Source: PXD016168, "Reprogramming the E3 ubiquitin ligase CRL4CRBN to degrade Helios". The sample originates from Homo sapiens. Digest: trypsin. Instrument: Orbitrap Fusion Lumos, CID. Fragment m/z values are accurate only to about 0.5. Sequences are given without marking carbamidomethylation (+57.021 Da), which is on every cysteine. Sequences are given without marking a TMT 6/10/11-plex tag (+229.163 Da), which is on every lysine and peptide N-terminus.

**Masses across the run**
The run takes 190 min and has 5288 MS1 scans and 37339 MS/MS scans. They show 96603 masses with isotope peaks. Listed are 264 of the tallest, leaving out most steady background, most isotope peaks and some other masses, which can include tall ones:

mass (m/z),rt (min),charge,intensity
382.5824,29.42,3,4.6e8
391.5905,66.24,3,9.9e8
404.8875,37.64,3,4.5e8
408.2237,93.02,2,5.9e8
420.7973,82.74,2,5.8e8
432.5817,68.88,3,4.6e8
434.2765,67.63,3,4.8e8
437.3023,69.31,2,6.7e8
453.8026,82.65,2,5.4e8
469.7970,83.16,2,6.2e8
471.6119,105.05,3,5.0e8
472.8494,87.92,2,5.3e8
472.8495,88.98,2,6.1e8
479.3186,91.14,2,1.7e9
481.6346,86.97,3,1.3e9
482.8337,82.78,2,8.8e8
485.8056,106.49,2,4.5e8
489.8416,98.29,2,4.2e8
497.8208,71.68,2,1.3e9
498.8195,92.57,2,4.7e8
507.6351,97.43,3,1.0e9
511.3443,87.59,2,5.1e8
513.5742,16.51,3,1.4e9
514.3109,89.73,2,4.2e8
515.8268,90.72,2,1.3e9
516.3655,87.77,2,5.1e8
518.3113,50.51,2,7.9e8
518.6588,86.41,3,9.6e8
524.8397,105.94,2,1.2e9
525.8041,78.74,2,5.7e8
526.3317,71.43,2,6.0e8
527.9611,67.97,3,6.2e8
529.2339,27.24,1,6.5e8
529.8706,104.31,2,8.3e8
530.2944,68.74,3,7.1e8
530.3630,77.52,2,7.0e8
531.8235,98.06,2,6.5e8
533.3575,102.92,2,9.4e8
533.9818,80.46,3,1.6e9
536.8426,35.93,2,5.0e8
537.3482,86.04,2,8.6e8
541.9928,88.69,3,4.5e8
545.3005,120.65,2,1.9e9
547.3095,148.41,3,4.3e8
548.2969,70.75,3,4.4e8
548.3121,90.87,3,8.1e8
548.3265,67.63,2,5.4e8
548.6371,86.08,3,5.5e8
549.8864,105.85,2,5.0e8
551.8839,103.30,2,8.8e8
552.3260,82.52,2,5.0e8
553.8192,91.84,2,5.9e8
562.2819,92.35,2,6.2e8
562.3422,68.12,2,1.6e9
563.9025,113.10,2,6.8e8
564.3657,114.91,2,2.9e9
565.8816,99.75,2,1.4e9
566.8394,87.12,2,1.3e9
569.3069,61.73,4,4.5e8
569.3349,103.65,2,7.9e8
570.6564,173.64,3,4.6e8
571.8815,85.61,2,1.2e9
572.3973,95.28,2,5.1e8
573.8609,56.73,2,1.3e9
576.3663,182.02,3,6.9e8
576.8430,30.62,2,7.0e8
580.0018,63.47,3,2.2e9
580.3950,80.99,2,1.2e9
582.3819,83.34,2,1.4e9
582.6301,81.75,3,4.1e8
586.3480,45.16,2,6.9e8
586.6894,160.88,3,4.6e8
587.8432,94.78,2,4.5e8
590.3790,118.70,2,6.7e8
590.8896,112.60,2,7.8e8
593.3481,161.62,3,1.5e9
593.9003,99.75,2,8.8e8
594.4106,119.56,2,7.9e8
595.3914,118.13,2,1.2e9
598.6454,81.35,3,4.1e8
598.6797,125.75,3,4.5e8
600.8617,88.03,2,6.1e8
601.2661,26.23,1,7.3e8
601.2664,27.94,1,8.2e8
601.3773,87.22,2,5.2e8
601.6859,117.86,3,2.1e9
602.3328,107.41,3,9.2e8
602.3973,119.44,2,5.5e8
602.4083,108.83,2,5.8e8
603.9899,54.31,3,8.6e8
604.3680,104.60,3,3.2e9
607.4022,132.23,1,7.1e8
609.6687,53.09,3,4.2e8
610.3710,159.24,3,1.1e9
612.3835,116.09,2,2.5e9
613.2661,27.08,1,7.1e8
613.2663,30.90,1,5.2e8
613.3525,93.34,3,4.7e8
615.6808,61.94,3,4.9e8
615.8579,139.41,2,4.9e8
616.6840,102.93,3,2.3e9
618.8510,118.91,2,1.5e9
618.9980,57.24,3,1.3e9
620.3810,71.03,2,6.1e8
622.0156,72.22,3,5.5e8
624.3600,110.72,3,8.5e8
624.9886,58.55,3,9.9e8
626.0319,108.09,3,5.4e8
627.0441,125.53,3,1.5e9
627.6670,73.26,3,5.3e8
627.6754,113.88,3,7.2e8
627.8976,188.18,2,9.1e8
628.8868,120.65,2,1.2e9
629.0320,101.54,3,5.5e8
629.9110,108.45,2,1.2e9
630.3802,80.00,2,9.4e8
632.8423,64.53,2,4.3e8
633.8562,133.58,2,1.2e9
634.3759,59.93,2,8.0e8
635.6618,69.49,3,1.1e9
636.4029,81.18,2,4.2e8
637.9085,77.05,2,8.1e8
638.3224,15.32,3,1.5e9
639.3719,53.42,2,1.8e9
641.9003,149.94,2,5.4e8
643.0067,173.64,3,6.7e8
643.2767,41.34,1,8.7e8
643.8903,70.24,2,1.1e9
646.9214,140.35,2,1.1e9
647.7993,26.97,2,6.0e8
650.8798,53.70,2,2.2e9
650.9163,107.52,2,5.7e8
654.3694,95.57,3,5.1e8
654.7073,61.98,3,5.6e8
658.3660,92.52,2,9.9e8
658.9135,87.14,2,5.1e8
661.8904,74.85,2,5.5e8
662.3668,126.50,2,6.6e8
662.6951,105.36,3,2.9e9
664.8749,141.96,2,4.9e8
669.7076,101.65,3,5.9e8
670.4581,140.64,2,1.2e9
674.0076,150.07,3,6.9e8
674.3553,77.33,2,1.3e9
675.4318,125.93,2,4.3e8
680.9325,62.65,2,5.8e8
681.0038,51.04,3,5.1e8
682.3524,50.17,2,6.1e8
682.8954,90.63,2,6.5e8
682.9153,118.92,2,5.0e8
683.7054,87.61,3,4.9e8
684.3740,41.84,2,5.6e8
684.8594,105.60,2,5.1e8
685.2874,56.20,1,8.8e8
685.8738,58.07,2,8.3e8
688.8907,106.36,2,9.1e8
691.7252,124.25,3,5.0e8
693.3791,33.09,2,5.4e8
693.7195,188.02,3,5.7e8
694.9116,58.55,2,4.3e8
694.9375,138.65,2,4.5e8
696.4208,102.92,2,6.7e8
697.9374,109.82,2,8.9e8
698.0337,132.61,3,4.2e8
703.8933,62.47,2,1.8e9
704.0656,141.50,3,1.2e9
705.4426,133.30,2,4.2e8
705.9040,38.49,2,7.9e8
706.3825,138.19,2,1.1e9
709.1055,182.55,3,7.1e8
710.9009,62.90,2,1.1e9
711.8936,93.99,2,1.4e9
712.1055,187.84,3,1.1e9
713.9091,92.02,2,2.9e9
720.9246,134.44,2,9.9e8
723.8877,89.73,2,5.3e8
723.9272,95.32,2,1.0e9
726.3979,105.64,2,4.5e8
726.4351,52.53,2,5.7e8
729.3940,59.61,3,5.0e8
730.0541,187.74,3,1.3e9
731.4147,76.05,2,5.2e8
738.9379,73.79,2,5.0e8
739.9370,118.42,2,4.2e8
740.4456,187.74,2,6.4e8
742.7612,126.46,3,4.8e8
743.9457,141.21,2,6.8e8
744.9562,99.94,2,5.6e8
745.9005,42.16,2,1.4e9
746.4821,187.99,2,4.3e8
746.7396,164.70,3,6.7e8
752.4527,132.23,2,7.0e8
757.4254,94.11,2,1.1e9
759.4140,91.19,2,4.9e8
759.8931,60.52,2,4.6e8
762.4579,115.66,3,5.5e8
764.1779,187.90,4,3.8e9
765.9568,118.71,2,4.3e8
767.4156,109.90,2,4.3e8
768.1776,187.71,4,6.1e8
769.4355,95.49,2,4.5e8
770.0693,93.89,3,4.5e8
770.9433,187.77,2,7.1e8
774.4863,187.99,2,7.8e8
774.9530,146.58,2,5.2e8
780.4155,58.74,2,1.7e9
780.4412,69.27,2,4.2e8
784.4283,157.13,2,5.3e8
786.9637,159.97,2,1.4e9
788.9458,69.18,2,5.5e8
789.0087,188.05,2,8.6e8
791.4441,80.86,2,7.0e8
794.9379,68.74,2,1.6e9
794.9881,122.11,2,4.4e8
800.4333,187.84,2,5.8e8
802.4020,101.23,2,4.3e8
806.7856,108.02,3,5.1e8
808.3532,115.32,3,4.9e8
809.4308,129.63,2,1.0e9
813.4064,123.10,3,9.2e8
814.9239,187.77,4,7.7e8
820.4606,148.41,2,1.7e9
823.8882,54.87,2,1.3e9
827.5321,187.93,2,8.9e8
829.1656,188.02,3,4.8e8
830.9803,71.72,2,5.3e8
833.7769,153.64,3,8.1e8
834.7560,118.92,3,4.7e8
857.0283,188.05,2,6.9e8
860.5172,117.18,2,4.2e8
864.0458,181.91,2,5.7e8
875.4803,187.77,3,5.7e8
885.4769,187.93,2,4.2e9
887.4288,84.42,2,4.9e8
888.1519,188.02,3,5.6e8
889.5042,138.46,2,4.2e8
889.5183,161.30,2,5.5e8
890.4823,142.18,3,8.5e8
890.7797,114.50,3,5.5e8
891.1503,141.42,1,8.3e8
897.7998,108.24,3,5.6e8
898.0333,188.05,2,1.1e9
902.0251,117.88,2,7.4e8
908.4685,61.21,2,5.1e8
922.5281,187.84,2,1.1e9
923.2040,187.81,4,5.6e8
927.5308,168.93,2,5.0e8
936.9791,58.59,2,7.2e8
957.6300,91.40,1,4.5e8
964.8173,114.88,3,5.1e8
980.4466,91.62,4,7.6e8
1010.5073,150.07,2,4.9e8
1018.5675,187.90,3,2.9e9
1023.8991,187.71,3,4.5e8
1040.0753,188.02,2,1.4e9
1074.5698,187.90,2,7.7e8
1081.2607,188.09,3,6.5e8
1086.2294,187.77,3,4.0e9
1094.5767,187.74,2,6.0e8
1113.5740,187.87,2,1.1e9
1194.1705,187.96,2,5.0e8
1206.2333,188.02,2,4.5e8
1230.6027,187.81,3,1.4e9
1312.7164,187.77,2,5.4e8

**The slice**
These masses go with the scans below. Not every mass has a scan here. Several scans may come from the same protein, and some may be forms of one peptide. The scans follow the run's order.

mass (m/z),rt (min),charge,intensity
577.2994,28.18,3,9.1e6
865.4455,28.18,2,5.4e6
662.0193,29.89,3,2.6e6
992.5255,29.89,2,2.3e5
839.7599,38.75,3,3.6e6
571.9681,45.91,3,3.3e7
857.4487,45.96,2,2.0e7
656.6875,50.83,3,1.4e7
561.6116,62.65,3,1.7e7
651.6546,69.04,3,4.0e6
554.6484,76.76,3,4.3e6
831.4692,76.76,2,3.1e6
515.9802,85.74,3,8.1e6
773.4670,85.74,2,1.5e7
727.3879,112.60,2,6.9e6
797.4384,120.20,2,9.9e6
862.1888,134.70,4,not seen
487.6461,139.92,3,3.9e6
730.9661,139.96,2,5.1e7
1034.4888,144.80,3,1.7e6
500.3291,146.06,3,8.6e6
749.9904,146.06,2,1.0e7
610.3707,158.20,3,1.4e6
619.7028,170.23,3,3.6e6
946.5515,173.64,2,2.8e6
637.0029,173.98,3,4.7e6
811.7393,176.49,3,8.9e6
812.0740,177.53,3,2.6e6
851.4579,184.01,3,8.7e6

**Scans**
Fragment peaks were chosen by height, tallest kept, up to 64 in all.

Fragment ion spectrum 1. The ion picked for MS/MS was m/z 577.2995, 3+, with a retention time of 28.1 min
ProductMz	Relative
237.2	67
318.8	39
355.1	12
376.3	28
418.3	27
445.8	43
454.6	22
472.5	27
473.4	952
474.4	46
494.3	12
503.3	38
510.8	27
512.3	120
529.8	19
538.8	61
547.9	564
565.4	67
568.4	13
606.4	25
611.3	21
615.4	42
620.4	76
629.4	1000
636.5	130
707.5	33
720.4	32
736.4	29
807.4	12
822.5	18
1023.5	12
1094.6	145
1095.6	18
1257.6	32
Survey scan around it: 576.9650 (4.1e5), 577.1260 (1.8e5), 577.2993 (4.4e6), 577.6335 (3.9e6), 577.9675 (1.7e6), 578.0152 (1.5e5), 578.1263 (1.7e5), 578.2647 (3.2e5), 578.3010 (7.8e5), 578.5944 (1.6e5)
Candidate: GAGSAM(+15.99)STDAYPK
Match confidence: almost certain, 99%
Protein: Synaptosomal-associated protein 29 (SNAP29, O95721)
Fragment annotation: 237.2 -> y2++, 318.8 -> y3++, 376.3 -> y1+, 445.8 -> b8-H2O++, 454.6 -> b8++, 473.4 -> y2+, 503.3 -> b9-H2O++, 512.3 -> b9++, 538.8 -> b10-H2O++, 547.9 -> b10++, 620.4 -> b11-H2O++, 629.4 -> b11++, 636.5 -> y3+, 707.5 -> y4+, 720.4 -> b6+, 807.4 -> b7+, 822.5 -> y5+, 1023.5 -> b9+, 1094.6 -> b10+, 1095.6 -> b10+ M+1, 1257.6 -> b11+

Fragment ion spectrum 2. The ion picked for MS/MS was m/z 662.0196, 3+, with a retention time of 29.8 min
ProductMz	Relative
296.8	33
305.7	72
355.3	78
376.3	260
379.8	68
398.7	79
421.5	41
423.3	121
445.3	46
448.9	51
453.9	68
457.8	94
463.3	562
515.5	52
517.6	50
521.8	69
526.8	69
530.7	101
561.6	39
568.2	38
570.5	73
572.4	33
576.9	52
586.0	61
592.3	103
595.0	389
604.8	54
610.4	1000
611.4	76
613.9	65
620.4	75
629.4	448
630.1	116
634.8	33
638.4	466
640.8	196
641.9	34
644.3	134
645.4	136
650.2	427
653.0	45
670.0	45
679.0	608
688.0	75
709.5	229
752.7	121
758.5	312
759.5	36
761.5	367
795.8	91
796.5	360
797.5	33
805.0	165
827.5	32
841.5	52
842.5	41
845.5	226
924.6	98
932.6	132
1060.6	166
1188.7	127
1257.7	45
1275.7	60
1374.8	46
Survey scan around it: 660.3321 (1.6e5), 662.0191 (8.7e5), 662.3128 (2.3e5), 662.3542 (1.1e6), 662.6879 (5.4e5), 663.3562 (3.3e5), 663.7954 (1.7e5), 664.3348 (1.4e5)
Candidate: EGTQLSSQQSVM(+15.99)SK
Match confidence: almost certain, 99%
Protein: Protein mono-ADP-ribosyltransferase PARP14 (PARP14, Q460N5)
Fragment annotation: 305.7 -> y3++, 355.3 -> y4++, 376.3 -> y1+, 423.3 -> b6++, 445.3 -> y2-H2O+, 457.8 -> b7-H2O++, 463.3 -> y2+, 521.8 -> b8-H2O++, 526.8 -> y7++, 530.7 -> b8++, 570.5 -> y8++, 586.0 -> b9-H2O++, 592.3 -> y3-H2O+, 595.0 -> b9++, 610.4 -> y3+, 611.4 -> y3+ M+1, 613.9 -> y9++, 629.4 -> b10-H2O++, 638.4 -> b10++, 645.4 -> b4+, 679.0 -> b11-H2O++, 688.0 -> b11++, 709.5 -> y4+, 752.7 -> b12-H2O++, 758.5 -> b5+, 759.5 -> b5+ M+1, 761.5 -> b12++, 795.8 -> b13-H2O++, 796.5 -> y5+, 797.5 -> y5+ M+1, 827.5 -> b6-H2O+, 845.5 -> b6+, 924.6 -> y6+, 932.6 -> b7+, 1060.6 -> b8+, 1188.7 -> b9+, 1257.7 -> b10-H2O+, 1275.7 -> b10+, 1374.8 -> b11+

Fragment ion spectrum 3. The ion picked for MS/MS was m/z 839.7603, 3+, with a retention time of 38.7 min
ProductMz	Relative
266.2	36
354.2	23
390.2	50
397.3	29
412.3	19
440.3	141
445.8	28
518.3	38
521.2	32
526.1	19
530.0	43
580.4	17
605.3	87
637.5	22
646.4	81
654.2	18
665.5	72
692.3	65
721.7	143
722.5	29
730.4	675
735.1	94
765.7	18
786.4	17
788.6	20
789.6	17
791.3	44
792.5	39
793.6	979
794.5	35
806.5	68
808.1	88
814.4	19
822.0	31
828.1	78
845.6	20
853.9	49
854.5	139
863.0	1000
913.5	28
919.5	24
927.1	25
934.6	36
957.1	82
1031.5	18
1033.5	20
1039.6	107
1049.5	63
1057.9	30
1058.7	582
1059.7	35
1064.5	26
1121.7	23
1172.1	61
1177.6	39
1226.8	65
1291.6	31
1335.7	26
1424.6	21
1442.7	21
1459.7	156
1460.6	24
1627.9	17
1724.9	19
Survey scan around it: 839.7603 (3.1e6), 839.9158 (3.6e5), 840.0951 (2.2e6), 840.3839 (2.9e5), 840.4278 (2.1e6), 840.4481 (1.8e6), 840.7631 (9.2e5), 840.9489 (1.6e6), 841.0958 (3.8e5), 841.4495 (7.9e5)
Candidate: PLPQQPPAPANQDQNSSQNTR
Match confidence: almost certain, 99%
Protein: B-cell CLL/lymphoma 9 protein (BCL9, O00512)
Fragment annotation: 390.2 -> y3+, 397.3 -> b5++, 412.3 -> a2+, 440.3 -> b2+, 518.3 -> y4+, 605.3 -> y5+, 646.4 -> y11++, 665.5 -> b4+, 692.3 -> y6+, 721.7 -> y13-H2O++ or y13-NH3++, 730.4 -> y13++, 735.1 -> b12++, 792.5 -> b13++, 793.6 -> b5+, 794.5 -> b5+ M+1, 806.5 -> y7+, 863.0 -> y16++, 913.5 -> b15++, 927.1 -> y17++, 934.6 -> y8+, 957.1 -> b16++, 1039.6 -> y19++, 1049.5 -> y9+, 1058.7 -> b8+, 1059.7 -> b8+ M+1, 1121.7 -> b19++, 1172.1 -> b20++, 1177.6 -> y10+, 1226.8 -> b10+, 1291.6 -> y11+, 1442.7 -> y13-NH3+, 1459.7 -> y13+, 1460.6 -> y13+ M+1, 1724.9 -> y16+

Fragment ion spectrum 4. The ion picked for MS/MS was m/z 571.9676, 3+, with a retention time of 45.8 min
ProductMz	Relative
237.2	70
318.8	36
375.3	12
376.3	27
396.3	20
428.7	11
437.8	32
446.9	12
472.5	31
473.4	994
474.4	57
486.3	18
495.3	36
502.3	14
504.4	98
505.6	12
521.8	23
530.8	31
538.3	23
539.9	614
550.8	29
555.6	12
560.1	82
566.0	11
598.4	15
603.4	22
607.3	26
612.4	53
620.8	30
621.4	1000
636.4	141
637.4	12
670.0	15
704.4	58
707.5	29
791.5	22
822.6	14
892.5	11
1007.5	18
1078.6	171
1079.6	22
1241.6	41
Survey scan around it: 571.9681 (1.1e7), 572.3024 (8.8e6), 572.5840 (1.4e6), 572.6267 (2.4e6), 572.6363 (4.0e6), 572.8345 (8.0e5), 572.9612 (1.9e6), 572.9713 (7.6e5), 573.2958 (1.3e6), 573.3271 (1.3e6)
Relative to scan 1, this peptide measures about 16.00 Da lighter. The peaks in common include scan 1's y1+, y2+, y2++, y3+, y3++ and y4+. Moved by the same mass, divided by the ion's charge: that scan's b6+ to 704.4, b7+ to 791.5, b9+ to 1007.5, b9++ to 504.4, b10+ to 1078.6.
Candidate: GAGSAMSTDAYPK
Match confidence: almost certain, 99%
Protein: Synaptosomal-associated protein 29 (SNAP29, O95721)
Fragment annotation: 237.2 -> y2++, 318.8 -> y3++, 376.3 -> y1+, 437.8 -> b8-H2O++, 473.4 -> y2+, 495.3 -> b9-H2O++, 502.3 -> b4+, 504.4 -> b9++, 530.8 -> b10-H2O++, 539.9 -> b10++, 607.3 -> y9++, 612.4 -> b11-H2O++, 621.4 -> b11++, 636.4 -> y3+, 637.4 -> y3+ M+1, 704.4 -> b6+, 707.5 -> y4+, 791.5 -> b7+, 892.5 -> b8+, 1007.5 -> b9+, 1078.6 -> b10+, 1079.6 -> b10+ M+1, 1241.6 -> b11+

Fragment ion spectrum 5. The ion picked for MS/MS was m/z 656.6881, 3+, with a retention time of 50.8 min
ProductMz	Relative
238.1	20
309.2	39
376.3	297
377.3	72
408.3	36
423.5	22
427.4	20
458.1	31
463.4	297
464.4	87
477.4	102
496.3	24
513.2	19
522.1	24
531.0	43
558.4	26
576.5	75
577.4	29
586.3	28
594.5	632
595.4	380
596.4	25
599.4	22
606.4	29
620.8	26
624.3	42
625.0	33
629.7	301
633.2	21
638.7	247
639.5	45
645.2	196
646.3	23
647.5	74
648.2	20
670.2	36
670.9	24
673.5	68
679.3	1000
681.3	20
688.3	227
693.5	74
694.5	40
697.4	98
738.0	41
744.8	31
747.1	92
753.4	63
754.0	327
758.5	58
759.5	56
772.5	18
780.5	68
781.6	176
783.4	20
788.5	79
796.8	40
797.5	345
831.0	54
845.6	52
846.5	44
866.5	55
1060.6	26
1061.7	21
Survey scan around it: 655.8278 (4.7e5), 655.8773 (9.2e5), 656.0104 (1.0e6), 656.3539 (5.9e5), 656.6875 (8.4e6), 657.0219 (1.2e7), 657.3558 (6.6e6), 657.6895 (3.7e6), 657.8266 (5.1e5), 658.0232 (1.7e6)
Compared with scan 2, this peptide measures about 15.99 Da lighter. Shared peaks include that scan's b5+, b6+, b8+, b10++, b11++, y1+ and y2+. Shifted by that mass, divided by the ion's charge: that scan's b12++ to 753.4, y3+ to 594.5, y4+ to 693.5, y5+ to 780.5.
Candidate: EGTQLSSQQSVMSK
Match confidence: almost certain, 99%
Protein: Protein mono-ADP-ribosyltransferase PARP14 (PARP14, Q460N5)
Fragment annotation: 376.3 -> y1+, 377.3 -> y1+ M+1, 463.4 -> y2+, 464.4 -> y2+ M+1, 594.5 -> y3+, 638.7 -> b10++, 688.3 -> b11++, 693.5 -> y4+, 694.5 -> y4+ M+1, 753.4 -> b12++, 758.5 -> b5+, 780.5 -> y5+, 845.6 -> b6+, 1060.6 -> b8+, 1061.7 -> b8+ M+1

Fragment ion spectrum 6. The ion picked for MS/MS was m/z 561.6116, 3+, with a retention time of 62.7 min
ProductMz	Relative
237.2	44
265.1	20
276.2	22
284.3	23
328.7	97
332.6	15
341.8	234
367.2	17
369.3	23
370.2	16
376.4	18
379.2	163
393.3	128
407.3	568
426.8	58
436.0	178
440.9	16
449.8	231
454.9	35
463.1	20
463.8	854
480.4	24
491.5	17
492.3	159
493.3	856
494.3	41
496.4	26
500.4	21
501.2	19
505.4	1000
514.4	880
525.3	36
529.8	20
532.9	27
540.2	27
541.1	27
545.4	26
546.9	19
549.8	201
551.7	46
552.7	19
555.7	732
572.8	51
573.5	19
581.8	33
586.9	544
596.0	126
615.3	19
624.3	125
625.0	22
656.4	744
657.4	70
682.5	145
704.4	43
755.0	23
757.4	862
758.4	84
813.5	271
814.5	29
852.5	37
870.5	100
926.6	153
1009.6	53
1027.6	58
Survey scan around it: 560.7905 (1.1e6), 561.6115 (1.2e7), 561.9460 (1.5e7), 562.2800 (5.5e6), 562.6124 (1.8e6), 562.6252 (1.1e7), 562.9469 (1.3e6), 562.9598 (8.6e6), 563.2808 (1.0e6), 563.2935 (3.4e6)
Candidate: HLSDMLTYGCTR
Match confidence: almost certain, 99%
Protein: Elongator complex protein 3 (ELP3, Q9H9T3)
Fragment annotation: 276.2 -> y2+, 284.3 -> b3++, 328.7 -> y5++, 341.8 -> b4++, 379.2 -> y6++, 407.3 -> b5++, 426.8 -> y7-H2O++, 436.0 -> y7++, 454.9 -> b6-H2O++, 463.8 -> b6++, 480.4 -> b2+, 492.3 -> y8-H2O++, 493.3 -> y4+, 494.3 -> y4+ M+1, 505.4 -> b7-H2O++, 514.4 -> b7++, 549.8 -> y9-H2O++, 555.7 -> precursor-H2O+++, 586.9 -> b8-H2O++, 596.0 -> b8++, 624.3 -> b9++, 656.4 -> y5+, 657.4 -> y5+ M+1, 682.5 -> b4+, 704.4 -> b10++, 755.0 -> b11++, 757.4 -> y6+, 758.4 -> y6+ M+1, 813.5 -> b5+, 814.5 -> b5+ M+1, 852.5 -> y7-H2O+, 870.5 -> y7+, 926.6 -> b6+, 1009.6 -> b7-H2O+, 1027.6 -> b7+

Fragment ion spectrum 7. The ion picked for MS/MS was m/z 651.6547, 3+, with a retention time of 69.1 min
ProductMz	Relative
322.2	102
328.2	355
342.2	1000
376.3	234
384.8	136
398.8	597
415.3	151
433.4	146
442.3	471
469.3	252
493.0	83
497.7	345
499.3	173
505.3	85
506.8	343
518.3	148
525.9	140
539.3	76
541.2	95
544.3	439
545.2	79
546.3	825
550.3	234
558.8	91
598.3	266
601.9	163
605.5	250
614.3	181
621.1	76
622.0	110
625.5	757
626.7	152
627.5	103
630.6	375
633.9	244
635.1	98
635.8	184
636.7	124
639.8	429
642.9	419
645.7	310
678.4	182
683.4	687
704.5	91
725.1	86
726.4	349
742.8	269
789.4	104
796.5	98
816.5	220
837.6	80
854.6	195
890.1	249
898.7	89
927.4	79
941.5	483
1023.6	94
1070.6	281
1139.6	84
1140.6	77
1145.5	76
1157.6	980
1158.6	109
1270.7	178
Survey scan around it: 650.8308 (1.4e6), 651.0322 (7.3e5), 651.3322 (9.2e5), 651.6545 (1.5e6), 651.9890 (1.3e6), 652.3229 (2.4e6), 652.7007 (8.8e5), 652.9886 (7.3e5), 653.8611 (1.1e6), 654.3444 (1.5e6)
Candidate: ANMHISESQQEFFR
Match confidence: almost certain, 99%
Protein: Uncharacterized protein C1orf21 (C1orf21, Q9H246)
Fragment annotation: 322.2 -> y2+, 342.2 -> b4++, 398.8 -> b5++, 415.3 -> b2+, 442.3 -> b6++, 469.3 -> y3+, 506.8 -> b7++, 518.3 -> a3+, 546.3 -> b3+, 550.3 -> b8++, 598.3 -> y4+, 605.5 -> b9-H2O++, 614.3 -> b9++, 635.8 -> y10++, 645.7 -> precursor-H2O+++, 678.4 -> b10++, 683.4 -> b4+, 704.5 -> y11++, 726.4 -> y5+, 742.8 -> b11++, 796.5 -> b5+, 816.5 -> b12++, 854.6 -> y6+, 890.1 -> b13++, 941.5 -> y7+, 1070.6 -> y8+, 1157.6 -> y9+, 1158.6 -> y9+ M+1, 1270.7 -> y10+

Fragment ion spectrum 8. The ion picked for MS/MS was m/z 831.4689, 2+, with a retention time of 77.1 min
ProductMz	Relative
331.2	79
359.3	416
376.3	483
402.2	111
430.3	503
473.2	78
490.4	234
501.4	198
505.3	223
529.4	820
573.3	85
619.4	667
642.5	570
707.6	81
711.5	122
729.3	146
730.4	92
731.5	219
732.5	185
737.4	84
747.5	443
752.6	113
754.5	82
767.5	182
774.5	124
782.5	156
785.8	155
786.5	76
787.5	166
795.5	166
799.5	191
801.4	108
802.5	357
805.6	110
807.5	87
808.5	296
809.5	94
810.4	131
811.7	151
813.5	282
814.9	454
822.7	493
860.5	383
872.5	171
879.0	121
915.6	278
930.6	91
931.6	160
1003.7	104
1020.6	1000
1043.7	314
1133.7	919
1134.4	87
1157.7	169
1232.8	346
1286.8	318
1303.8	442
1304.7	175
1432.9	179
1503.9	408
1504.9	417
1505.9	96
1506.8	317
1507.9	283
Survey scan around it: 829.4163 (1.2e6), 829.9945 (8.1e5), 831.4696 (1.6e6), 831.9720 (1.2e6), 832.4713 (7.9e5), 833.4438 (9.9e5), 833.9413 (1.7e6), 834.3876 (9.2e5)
Candidate: EAVICLQNEK
Match confidence: almost certain, 99%
Protein: RB1-inducible coiled-coil protein 1 (RB1CC1, Q8TDY2)
Fragment annotation: 331.2 -> a1+, 359.3 -> b1+, 376.3 -> y1+, 402.2 -> a2+, 430.3 -> b2+, 501.4 -> a3+, 505.3 -> y2+, 529.4 -> b3+, 619.4 -> y3+, 642.5 -> b4+, 747.5 -> y4+, 774.5 -> a5+, 802.5 -> b5+, 822.7 -> precursor-H2O++, 860.5 -> y5+, 915.6 -> b6+, 1020.6 -> y6+, 1043.7 -> b7+, 1133.7 -> y7+, 1157.7 -> b8+, 1232.8 -> y8+, 1286.8 -> b9+, 1303.8 -> y9+, 1304.7 -> y9+ M+1

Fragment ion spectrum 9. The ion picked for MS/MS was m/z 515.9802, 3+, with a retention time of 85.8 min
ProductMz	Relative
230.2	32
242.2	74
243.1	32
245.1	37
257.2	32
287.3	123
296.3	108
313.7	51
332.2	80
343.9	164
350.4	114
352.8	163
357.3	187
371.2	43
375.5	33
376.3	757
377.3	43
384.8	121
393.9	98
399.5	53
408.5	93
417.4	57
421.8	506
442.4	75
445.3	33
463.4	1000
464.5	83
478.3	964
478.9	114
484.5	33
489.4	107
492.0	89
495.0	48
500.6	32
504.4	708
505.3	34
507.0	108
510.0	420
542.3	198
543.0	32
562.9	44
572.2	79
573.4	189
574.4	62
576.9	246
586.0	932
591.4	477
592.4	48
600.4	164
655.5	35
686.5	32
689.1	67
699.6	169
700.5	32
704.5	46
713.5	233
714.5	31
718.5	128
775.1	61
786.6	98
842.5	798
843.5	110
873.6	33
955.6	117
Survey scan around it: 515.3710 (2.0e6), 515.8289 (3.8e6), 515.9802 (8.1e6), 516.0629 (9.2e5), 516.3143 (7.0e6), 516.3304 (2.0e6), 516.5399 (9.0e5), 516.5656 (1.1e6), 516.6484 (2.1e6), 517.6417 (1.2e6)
Candidate: EQIIELQSK
Match confidence: almost certain, 99%
Protein: RB1-inducible coiled-coil protein 1 (RB1CC1, Q8TDY2)
Fragment annotation: 296.3 -> y3++, 343.9 -> y4-H2O++, 352.8 -> y4++, 357.3 -> b4++, 376.3 -> y1+, 377.3 -> y1+ M+1, 408.5 -> y5-H2O++, 417.4 -> y5++, 421.8 -> b5++, 445.3 -> y2-H2O+, 463.4 -> y2+, 464.5 -> y2+ M+1, 478.3 -> b6++, 510.0 -> precursor-H2O+++, 542.3 -> b7++, 573.4 -> y3-H2O+, 576.9 -> b8-H2O++, 586.0 -> b8++, 591.4 -> y3+, 592.4 -> y3+ M+1, 600.4 -> b3+, 686.5 -> y4-H2O+, 704.5 -> y4+, 713.5 -> b4+, 714.5 -> b4+ M+1, 842.5 -> b5+, 843.5 -> b5+ M+1, 955.6 -> b6+

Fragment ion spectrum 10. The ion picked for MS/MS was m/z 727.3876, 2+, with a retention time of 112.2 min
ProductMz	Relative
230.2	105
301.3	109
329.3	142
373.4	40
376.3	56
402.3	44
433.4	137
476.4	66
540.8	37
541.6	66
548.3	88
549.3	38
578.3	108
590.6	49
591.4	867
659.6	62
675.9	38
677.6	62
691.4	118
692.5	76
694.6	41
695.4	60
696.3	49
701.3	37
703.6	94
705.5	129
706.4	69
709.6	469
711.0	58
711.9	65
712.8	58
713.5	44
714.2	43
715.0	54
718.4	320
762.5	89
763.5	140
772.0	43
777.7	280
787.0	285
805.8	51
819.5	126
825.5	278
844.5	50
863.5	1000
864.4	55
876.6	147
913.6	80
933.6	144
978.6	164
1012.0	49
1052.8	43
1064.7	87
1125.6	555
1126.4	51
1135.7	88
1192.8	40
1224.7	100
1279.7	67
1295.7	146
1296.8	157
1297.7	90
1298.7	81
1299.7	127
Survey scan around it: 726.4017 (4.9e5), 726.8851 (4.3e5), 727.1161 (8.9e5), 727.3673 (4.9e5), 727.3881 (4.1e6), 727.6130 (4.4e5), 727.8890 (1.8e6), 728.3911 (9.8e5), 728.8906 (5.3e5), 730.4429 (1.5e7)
Candidate: VFDTALGMAGSR
Match confidence: almost certain, 99%
Protein: Nuclear exosome regulator NRDE2 (NRDE2, Q9H7Z3)
Fragment annotation: 301.3 -> a1+, 329.3 -> b1+, 476.4 -> b2+, 578.3 -> y6+, 591.4 -> b3+, 691.4 -> y7+, 692.5 -> b4+, 718.4 -> precursor-H2O++, 762.5 -> y8+, 763.5 -> b5+, 863.5 -> y9+, 864.4 -> y9+ M+1, 876.6 -> b6+, 933.6 -> b7+, 978.6 -> y10+, 1064.7 -> b8+, 1125.6 -> y11+, 1126.4 -> y11+ M+1, 1135.7 -> b9+, 1192.8 -> b10+, 1279.7 -> b11+

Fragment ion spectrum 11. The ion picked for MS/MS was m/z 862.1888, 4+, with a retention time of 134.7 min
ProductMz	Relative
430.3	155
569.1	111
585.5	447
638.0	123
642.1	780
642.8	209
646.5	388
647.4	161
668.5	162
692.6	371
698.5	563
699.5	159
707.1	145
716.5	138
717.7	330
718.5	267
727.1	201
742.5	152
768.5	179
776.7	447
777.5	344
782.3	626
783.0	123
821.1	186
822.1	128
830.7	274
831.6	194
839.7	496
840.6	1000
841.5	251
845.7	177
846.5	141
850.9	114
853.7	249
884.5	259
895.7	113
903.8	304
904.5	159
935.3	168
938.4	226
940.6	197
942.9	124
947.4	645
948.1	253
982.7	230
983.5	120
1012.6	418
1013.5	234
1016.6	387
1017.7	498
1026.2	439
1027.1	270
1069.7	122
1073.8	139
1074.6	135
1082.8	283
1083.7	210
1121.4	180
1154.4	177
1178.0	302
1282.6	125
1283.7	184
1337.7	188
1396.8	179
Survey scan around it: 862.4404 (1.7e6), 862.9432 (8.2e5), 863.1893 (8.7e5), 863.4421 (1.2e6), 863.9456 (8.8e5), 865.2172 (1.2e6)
Candidate: YYGQN(+0.98)GQQILSASQDGTLQSFSTVHEK
Match confidence: more likely than not, 65%
Alternatives: YYGQ(+0.98)NGQQILSASQDGTLQSFSTVHEK (less likely, 15%); YYGQNGQQ(+0.98)ILSASQDGTLQSFSTVHEK (less likely, 5%)
Protein: WD repeat-containing protein 36 (WDR36, Q8NI36)
Fragment annotation, taking the likeliest candidate: 585.5 -> a3+ or b8++, 642.1 -> b9++ or y3+, 646.5 -> y9++, 821.1 -> b13++, 839.7 -> y13++, 903.8 -> y14++, 942.9 -> b15++, 947.4 -> y15++, 982.7 -> y16++, 1026.2 -> y17++, 1082.8 -> y18++, 1282.6 -> b9+

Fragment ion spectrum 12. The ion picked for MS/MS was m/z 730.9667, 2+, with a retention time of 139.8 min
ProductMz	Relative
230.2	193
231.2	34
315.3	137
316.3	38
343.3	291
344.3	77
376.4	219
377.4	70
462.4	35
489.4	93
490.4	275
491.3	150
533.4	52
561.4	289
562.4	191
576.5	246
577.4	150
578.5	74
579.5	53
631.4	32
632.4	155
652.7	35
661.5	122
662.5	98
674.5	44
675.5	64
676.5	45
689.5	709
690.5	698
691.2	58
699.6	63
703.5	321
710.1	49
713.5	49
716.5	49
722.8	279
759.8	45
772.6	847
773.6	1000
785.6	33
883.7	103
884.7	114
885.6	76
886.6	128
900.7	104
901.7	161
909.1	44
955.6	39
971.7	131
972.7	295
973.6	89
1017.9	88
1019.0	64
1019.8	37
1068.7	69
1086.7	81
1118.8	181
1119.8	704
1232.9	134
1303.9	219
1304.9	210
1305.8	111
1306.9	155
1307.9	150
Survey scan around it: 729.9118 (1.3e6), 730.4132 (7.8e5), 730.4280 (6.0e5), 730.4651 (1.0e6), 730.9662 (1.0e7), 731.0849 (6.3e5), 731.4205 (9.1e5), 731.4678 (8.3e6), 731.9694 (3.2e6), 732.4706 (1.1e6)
Candidate: IFAQPVSLK
Match confidence: almost certain, 99%
Protein: Bromodomain-containing protein 1 (BRD1, O95696)
Fragment annotation: 315.3 -> a1+, 343.3 -> b1+, 376.4 -> y1+, 377.4 -> y1+ M+1, 462.4 -> a2+, 489.4 -> y2+, 490.4 -> b2+, 533.4 -> a3+, 561.4 -> b3+, 576.5 -> y3+, 661.5 -> a4+, 675.5 -> y4+, 689.5 -> b4+, 772.6 -> y5+, 883.7 -> y6-NH3+, 885.6 -> b6+, 900.7 -> y6+, 955.6 -> b7-NH3+, 971.7 -> y7+, 972.7 -> b7+, 973.6 -> b7+ M+1, 1068.7 -> b8-NH3+, 1118.8 -> y8+

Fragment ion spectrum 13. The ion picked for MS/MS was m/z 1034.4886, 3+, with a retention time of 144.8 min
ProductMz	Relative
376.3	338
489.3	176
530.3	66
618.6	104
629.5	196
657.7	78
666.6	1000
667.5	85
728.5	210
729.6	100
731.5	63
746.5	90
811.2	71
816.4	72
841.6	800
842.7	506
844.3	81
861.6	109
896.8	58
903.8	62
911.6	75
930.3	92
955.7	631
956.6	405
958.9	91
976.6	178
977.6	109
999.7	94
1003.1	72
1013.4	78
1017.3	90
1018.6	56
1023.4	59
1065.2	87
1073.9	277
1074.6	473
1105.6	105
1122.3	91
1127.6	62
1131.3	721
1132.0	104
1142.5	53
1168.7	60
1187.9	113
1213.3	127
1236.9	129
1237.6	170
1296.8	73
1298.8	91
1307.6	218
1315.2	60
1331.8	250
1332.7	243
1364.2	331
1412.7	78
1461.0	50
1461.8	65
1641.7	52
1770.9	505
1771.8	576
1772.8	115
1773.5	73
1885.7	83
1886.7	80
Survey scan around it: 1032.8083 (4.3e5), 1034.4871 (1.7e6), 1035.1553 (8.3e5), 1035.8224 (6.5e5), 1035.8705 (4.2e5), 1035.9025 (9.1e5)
Candidate: GGWVVINPDEDDDEPEEDDQEIK
Match confidence: almost certain, 99%
Protein: Nuclear exosome regulator NRDE2 (NRDE2, Q9H7Z3)
Fragment annotation: 376.3 -> y1+, 489.3 -> y2+, 530.3 -> b3+, 618.6 -> y3+, 629.5 -> b4+, 666.6 -> y9++, 728.5 -> b5+, 729.6 -> b5+ M+1, 746.5 -> y4+, 841.6 -> b6+, 842.7 -> b6+ M+1, 861.6 -> y5+, 903.8 -> y13++, 955.7 -> b7+, 956.6 -> b7+ M+1, 958.9 -> y14-H2O++, 976.6 -> y6+, 977.6 -> y6+ M+1, 1065.2 -> y16-H2O++, 1073.9 -> y16++, 1105.6 -> y7+, 1131.3 -> y17++, 1187.9 -> y18++, 1236.9 -> y19++, 1296.8 -> b10+, 1331.8 -> y9+, 1332.7 -> y9+ M+1, 1641.7 -> b13+, 1770.9 -> b14+, 1771.8 -> b14+ M+1

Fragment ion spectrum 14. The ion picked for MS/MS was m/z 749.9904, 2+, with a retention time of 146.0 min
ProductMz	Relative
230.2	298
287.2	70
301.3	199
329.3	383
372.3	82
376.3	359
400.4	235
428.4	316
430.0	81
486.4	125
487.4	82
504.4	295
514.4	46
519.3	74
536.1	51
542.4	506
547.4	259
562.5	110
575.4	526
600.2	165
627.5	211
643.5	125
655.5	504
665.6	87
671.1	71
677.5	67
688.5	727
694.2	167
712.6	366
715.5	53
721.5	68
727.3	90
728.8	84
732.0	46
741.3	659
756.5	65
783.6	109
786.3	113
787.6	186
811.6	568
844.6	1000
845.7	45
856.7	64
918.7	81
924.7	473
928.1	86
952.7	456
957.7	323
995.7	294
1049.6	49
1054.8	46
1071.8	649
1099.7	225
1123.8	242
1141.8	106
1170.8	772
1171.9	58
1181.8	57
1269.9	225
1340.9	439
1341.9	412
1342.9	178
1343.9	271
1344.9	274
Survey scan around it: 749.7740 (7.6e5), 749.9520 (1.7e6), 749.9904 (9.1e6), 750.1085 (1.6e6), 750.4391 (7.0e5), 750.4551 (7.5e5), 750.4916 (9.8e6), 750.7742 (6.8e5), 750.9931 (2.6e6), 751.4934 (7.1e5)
Candidate: VVNLGVLAQK
Match confidence: almost certain, 99%
Protein: WD repeat-containing protein 36 (WDR36, Q8NI36)
Fragment annotation: 301.3 -> a1+, 329.3 -> b1+, 376.3 -> y1+, 400.4 -> a2+, 428.4 -> b2+, 486.4 -> y2-H2O+, 504.4 -> y2+, 514.4 -> a3+, 542.4 -> b3+, 575.4 -> y3+, 627.5 -> a4+, 655.5 -> b4+, 688.5 -> y4+, 712.6 -> b5+, 741.3 -> precursor-H2O++, 783.6 -> a6+, 787.6 -> y5+, 811.6 -> b6+, 844.6 -> y6+, 845.7 -> y6+ M+1, 924.7 -> b7+, 957.7 -> y7+, 995.7 -> b8+, 1054.8 -> y8-NH3+, 1071.8 -> y8+, 1123.8 -> b9+, 1170.8 -> y9+, 1171.9 -> y9+ M+1

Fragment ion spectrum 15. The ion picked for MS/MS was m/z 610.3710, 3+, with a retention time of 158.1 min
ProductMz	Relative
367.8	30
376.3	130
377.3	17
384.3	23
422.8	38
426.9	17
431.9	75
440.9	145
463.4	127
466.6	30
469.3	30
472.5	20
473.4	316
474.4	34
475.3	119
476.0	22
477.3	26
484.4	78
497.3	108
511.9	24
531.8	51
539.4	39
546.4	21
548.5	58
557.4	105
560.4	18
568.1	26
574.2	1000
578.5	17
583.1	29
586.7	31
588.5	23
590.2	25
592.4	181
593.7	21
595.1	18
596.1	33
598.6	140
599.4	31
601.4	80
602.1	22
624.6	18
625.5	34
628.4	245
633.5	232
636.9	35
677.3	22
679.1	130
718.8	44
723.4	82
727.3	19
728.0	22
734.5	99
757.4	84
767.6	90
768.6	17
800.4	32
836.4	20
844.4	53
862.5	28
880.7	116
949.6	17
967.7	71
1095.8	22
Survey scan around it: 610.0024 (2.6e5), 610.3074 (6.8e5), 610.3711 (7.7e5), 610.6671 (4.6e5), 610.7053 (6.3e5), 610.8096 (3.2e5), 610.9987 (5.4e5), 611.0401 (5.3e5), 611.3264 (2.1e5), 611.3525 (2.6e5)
Candidate: TIIPLISQCTPK
Match confidence: almost certain, 99%
Protein: Malate dehydrogenase, mitochondrial (MDH2, P40926)
Fragment annotation: 367.8 -> y4++, 376.3 -> y1+, 377.3 -> y1+ M+1, 440.9 -> b6++, 473.4 -> y2+, 474.4 -> y2+ M+1, 475.3 -> y6++, 484.4 -> b7++, 531.8 -> y7++, 548.5 -> b8++, 557.4 -> b3+, 588.5 -> y8++, 636.9 -> y9++, 679.1 -> b10++, 734.5 -> y4+, 767.6 -> b5+, 768.6 -> b5+ M+1, 862.5 -> y5+, 880.7 -> b6+, 967.7 -> b7+, 1095.8 -> b8+

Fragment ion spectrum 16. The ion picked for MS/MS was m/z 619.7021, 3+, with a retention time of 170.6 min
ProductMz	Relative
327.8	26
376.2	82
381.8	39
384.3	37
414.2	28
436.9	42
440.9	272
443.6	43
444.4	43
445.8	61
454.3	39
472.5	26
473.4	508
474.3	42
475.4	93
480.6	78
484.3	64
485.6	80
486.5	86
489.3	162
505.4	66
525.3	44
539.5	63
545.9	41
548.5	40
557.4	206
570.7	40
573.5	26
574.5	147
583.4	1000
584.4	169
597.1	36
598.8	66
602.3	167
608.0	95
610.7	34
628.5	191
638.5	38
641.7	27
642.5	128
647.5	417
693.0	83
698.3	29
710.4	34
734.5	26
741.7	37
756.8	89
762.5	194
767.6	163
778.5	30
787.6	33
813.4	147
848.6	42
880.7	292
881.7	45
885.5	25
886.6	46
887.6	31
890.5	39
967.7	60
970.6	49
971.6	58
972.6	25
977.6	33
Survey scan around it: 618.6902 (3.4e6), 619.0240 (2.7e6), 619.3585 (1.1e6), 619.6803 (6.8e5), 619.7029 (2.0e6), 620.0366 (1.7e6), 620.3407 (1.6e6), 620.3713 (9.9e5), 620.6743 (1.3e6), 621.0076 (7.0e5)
Against scan 15, this peptide measures about 27.99 Da heavier. The peaks in common include that scan's b3+, b5+, b6+, b6++, b7+, b7++, y1+ and y2+. Shifted by that mass, divided by the ion's charge: that scan's b10++ to 693.0, y4+ to 762.5, y5+ to 890.5, y6++ to 489.3, y7++ to 545.9.
Candidate: TIIPLISQCT(+27.99)PK
Match confidence: highly likely, 90%
Protein: Malate dehydrogenase, mitochondrial (MDH2, P40926)
Fragment annotation: 376.2 -> y1+, 440.9 -> b6++, 473.4 -> y2+, 474.3 -> y2+ M+1, 475.4 -> b7-H2O++, 484.3 -> b7++, 489.3 -> y6++, 545.9 -> y7++, 557.4 -> b3+, 602.3 -> y3+ or y8++, 628.5 -> b9++, 693.0 -> b10++, 762.5 -> y4+, 767.6 -> b5+, 880.7 -> b6+, 881.7 -> b6+ M+1, 890.5 -> y5+, 967.7 -> b7+, 977.6 -> y6+

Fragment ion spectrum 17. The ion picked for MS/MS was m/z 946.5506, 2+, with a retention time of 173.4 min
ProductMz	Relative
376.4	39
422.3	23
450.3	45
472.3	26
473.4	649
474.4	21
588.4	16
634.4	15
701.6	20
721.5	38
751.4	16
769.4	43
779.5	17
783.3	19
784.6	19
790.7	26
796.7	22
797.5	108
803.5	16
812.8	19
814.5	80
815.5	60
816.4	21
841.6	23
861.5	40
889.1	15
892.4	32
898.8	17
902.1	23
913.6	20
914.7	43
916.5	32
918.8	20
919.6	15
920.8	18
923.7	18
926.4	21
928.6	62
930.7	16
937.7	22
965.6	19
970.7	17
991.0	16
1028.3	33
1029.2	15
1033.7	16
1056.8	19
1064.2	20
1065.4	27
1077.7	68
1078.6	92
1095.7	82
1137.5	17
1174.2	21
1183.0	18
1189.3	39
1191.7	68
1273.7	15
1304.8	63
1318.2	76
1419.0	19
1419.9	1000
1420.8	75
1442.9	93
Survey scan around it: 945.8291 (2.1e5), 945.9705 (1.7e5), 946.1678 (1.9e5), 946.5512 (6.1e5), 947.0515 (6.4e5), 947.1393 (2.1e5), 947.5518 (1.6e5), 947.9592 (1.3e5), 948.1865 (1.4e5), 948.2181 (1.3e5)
Candidate: GYPSYPALIIDPK
Match confidence: almost certain, 99%
Protein: Bromodomain-containing protein 1 (BRD1, O95696) (or a close relative)
Fragment annotation: 376.4 -> y1+, 422.3 -> a2+, 450.3 -> b2+, 473.4 -> y2+, 474.4 -> y2+ M+1, 588.4 -> y3+, 701.6 -> y4+, 769.4 -> a5+, 797.5 -> b5+ or y5-NH3+, 814.5 -> y5+, 1077.7 -> y8-H2O+, 1078.6 -> b8+, 1095.7 -> y8+, 1191.7 -> b9+, 1304.8 -> b10+, 1419.9 -> b11+, 1420.8 -> b11+ M+1, 1442.9 -> y11+

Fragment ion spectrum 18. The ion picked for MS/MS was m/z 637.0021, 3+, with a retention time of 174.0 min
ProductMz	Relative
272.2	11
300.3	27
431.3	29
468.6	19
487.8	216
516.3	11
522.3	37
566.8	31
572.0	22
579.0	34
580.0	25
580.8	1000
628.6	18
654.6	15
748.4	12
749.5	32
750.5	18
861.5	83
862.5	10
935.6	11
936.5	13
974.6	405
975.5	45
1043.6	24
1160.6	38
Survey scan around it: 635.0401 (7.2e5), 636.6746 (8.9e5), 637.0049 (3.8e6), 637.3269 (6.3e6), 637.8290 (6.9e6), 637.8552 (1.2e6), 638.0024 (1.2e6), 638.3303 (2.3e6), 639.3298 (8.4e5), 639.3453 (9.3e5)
Candidate: no confident match

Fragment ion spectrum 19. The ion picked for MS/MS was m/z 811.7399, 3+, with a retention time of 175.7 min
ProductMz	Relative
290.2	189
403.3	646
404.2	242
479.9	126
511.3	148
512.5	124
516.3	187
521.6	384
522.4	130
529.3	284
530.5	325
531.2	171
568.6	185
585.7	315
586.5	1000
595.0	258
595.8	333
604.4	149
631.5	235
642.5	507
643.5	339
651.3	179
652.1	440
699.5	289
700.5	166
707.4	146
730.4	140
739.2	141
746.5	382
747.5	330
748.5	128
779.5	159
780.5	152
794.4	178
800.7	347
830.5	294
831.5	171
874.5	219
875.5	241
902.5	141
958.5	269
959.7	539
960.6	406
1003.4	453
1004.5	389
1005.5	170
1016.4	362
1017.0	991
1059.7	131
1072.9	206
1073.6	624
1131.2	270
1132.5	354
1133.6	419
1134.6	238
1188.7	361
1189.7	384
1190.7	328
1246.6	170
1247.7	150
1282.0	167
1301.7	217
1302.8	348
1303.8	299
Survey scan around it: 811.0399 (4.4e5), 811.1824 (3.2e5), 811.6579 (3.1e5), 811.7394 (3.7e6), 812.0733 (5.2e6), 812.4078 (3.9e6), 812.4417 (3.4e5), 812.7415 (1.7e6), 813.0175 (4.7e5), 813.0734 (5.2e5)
Candidate: DIALGMQTEIEEQDDILDR
Match confidence: almost certain, 99%
Protein: Synaptosomal-associated protein 29 (SNAP29, O95721)
Fragment annotation: 290.2 -> y2+, 403.3 -> y3+, 404.2 -> y3+ M+1, 511.3 -> b3-H2O+, 516.3 -> y4+, 529.3 -> b3+, 595.0 -> b9++, 631.5 -> y5+, 642.5 -> b4+, 651.3 -> b10++, 699.5 -> b5+, 700.5 -> b5+ M+1, 746.5 -> y6+, 830.5 -> b6+, 831.5 -> b6+ M+1, 874.5 -> y7+, 958.5 -> b7+, 959.7 -> b15++, 1003.4 -> y8+, 1016.4 -> b16++, 1059.7 -> b8+, 1072.9 -> b17++, 1132.5 -> y9+, 1188.7 -> b9+, 1301.7 -> b10+

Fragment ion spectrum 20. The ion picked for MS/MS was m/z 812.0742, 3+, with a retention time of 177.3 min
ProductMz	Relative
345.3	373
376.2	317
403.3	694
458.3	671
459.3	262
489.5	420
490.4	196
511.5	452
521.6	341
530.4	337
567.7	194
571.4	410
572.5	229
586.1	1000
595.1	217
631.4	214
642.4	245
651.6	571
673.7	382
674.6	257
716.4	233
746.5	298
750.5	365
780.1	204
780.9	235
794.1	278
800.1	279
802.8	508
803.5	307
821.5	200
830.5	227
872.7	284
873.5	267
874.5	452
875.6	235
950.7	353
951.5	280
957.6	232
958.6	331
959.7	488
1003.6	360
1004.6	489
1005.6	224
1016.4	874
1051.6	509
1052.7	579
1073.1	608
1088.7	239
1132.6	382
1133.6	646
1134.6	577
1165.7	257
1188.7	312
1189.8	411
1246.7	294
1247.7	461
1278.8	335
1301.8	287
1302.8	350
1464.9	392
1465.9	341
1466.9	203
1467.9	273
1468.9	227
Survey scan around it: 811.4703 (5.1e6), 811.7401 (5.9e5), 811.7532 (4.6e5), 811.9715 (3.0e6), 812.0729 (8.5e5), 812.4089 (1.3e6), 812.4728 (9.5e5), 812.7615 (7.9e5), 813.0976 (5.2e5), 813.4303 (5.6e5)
Candidate: DIALGMQTEIEEQDDILDR selected as M+1
Match confidence: almost certain, 98%
Protein: Synaptosomal-associated protein 29 (SNAP29, O95721)
Fragment annotation: 345.3 -> b1+, 403.3 -> y3+, 458.3 -> b2+, 459.3 -> b2+ M+1, 595.1 -> b9++, 631.4 -> y5+, 642.4 -> b4+, 651.6 -> b10++, 746.5 -> y6+, 780.9 -> b12++, 802.8 -> y13++, 830.5 -> b6+, 874.5 -> y7+, 875.6 -> y7+ M+1, 950.7 -> b15-H2O++, 958.6 -> b7+, 959.7 -> b15++, 1003.6 -> y8+, 1016.4 -> b16++, 1132.6 -> y9+, 1188.7 -> b9+, 1301.8 -> b10+

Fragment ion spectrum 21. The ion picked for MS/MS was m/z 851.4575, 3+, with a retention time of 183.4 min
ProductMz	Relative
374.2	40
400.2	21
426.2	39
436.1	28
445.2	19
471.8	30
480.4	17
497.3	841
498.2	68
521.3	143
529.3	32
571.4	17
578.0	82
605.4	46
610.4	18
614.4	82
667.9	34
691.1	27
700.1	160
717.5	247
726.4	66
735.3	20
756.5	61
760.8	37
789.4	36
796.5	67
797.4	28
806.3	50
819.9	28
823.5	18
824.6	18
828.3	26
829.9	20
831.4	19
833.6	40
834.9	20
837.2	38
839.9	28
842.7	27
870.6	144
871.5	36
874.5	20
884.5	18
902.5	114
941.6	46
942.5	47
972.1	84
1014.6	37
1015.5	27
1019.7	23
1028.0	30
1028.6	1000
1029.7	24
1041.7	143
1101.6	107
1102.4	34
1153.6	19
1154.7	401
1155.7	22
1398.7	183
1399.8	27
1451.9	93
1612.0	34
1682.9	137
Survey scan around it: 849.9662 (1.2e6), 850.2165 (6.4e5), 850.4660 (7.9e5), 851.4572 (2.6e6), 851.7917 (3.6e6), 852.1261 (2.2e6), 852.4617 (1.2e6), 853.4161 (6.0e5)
Candidate: ALAEPCAVLPTVCAPYIPPQR
Match confidence: almost certain, 99%
Protein: Bromodomain-containing protein 1 (BRD1, O95696)
Fragment annotation: 400.2 -> y3+, 497.3 -> y4+, 498.2 -> y4+ M+1, 521.3 -> b8++, 578.0 -> b9++, 610.4 -> y5+, 614.4 -> b4+, 691.1 -> y12-H2O++, 700.1 -> y12++, 717.5 -> b12-H2O++, 726.4 -> b12++, 870.6 -> y7+, 871.5 -> b6+, 941.6 -> y8+, 942.5 -> b7+, 972.1 -> b16++, 1019.7 -> b17-H2O++, 1028.6 -> b17++, 1041.7 -> b8+, 1101.6 -> y9+, 1102.4 -> y9+ M+1, 1154.7 -> b9+, 1155.7 -> b9+ M+1, 1398.7 -> y12+, 1399.8 -> y12+ M+1, 1451.9 -> b12+, 1612.0 -> b13+, 1682.9 -> b14+

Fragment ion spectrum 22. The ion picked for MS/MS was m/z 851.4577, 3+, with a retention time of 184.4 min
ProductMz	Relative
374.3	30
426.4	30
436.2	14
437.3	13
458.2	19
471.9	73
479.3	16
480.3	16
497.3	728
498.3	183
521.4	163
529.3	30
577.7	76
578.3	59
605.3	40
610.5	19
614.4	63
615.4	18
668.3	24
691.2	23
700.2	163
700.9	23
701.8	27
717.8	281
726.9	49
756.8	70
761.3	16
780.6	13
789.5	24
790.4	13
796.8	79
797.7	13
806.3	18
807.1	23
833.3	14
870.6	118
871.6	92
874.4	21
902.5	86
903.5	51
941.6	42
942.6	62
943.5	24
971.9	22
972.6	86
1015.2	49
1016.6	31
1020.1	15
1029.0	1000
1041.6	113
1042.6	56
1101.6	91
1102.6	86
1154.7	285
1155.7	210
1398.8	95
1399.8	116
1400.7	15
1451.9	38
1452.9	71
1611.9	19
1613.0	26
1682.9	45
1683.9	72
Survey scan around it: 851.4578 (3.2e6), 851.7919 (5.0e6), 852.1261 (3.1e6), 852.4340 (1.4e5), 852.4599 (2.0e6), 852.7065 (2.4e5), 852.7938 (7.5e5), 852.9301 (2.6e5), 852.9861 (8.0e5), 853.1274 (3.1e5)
The same precursor as scan 21. Shared peaks include scan 21's b17++, y4+, y5+, y7+, y8+, y9+, y12+ and y12++.
Candidate: ALAEPCAVLPTVCAPYIPPQR
Match confidence: almost certain, 99%
Protein: Bromodomain-containing protein 1 (BRD1, O95696)
Fragment annotation: 497.3 -> y4+, 498.3 -> y4+ M+1, 521.4 -> b8++, 610.5 -> y5+, 614.4 -> b4+, 615.4 -> b4+ M+1, 700.2 -> y12++, 717.8 -> b12-H2O++, 756.8 -> y13++, 870.6 -> y7+, 941.6 -> y8+, 942.6 -> b7+, 943.5 -> b7+ M+1, 1029.0 -> b17++, 1041.6 -> b8+, 1042.6 -> b8+ M+1, 1101.6 -> y9+, 1154.7 -> b9+, 1155.7 -> b9+ M+1, 1398.8 -> y12+, 1451.9 -> b12+, 1611.9 -> b13+, 1682.9 -> b14+

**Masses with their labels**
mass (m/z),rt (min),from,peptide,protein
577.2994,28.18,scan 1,GAGSAM(+15.99)STDAYPK,SNAP29
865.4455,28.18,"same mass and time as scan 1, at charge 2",GAGSAM(+15.99)STDAYPK,SNAP29
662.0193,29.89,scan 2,EGTQLSSQQSVM(+15.99)SK,PARP14
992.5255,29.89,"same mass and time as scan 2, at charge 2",EGTQLSSQQSVM(+15.99)SK,PARP14
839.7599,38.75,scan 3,PLPQQPPAPANQDQNSSQNTR,BCL9
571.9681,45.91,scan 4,GAGSAMSTDAYPK,SNAP29
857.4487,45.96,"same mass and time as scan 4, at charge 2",GAGSAMSTDAYPK,SNAP29
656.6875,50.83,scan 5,EGTQLSSQQSVMSK,PARP14
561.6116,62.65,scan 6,HLSDMLTYGCTR,ELP3
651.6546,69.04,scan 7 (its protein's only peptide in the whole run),ANMHISESQQEFFR,C1orf21 (rests on one peptide)
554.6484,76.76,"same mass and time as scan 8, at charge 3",EAVICLQNEK,RB1CC1
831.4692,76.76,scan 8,EAVICLQNEK,RB1CC1
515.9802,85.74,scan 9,EQIIELQSK,RB1CC1
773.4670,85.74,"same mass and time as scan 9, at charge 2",EQIIELQSK,RB1CC1
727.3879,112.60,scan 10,VFDTALGMAGSR,NRDE2
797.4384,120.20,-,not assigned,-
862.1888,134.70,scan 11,YYGQN(+0.98)GQQILSASQDGTLQSFSTVHEK (site uncertain),WDR36
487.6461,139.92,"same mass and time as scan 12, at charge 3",IFAQPVSLK,BRD1
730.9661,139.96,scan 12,IFAQPVSLK,BRD1
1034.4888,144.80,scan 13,GGWVVINPDEDDDEPEEDDQEIK,NRDE2
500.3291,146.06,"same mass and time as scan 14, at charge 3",VVNLGVLAQK,WDR36
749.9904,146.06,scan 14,VVNLGVLAQK,WDR36
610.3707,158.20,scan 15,TIIPLISQCTPK,MDH2
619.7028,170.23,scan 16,TIIPLISQCT(+27.99)PK,MDH2
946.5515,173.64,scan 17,GYPSYPALIIDPK,BRD1 (or a close relative)
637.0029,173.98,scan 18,not assigned,-
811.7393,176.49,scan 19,DIALGMQTEIEEQDDILDR,SNAP29
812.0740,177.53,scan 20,DIALGMQTEIEEQDDILDR selected as M+1,SNAP29
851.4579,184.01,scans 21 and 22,ALAEPCAVLPTVCAPYIPPQR,BRD1

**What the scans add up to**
- Scans 1, 4, 19 and 20: 2 peptides of Synaptosomal-associated protein 29 (SNAP29, O95721). These scans cover residues 179-191 and 218-236 of its 258 residues.
- Scans 8 and 9: 2 peptides of RB1-inducible coiled-coil protein 1 (RB1CC1, Q8TDY2). These scans cover residues 921-930 and 1174-1182 of its 1594 residues.
- Scans 10 and 13: 2 peptides of Nuclear exosome regulator NRDE2 (NRDE2, Q9H7Z3). These scans cover residues 548-570 and 802-813 of its 1164 residues.
- Scans 11 and 14: 2 peptides of WD repeat-containing protein 36 (WDR36, Q8NI36). These scans cover residues 331-357 and 759-768 of its 895 residues.
- Scans 12, 17, 21 and 22: 3 peptides of Bromodomain-containing protein 1 (BRD1, O95696). These scans cover residues 436-456, 586-594 and 939-951 of its 1058 residues. 1 of the peptides could also come from a close relative.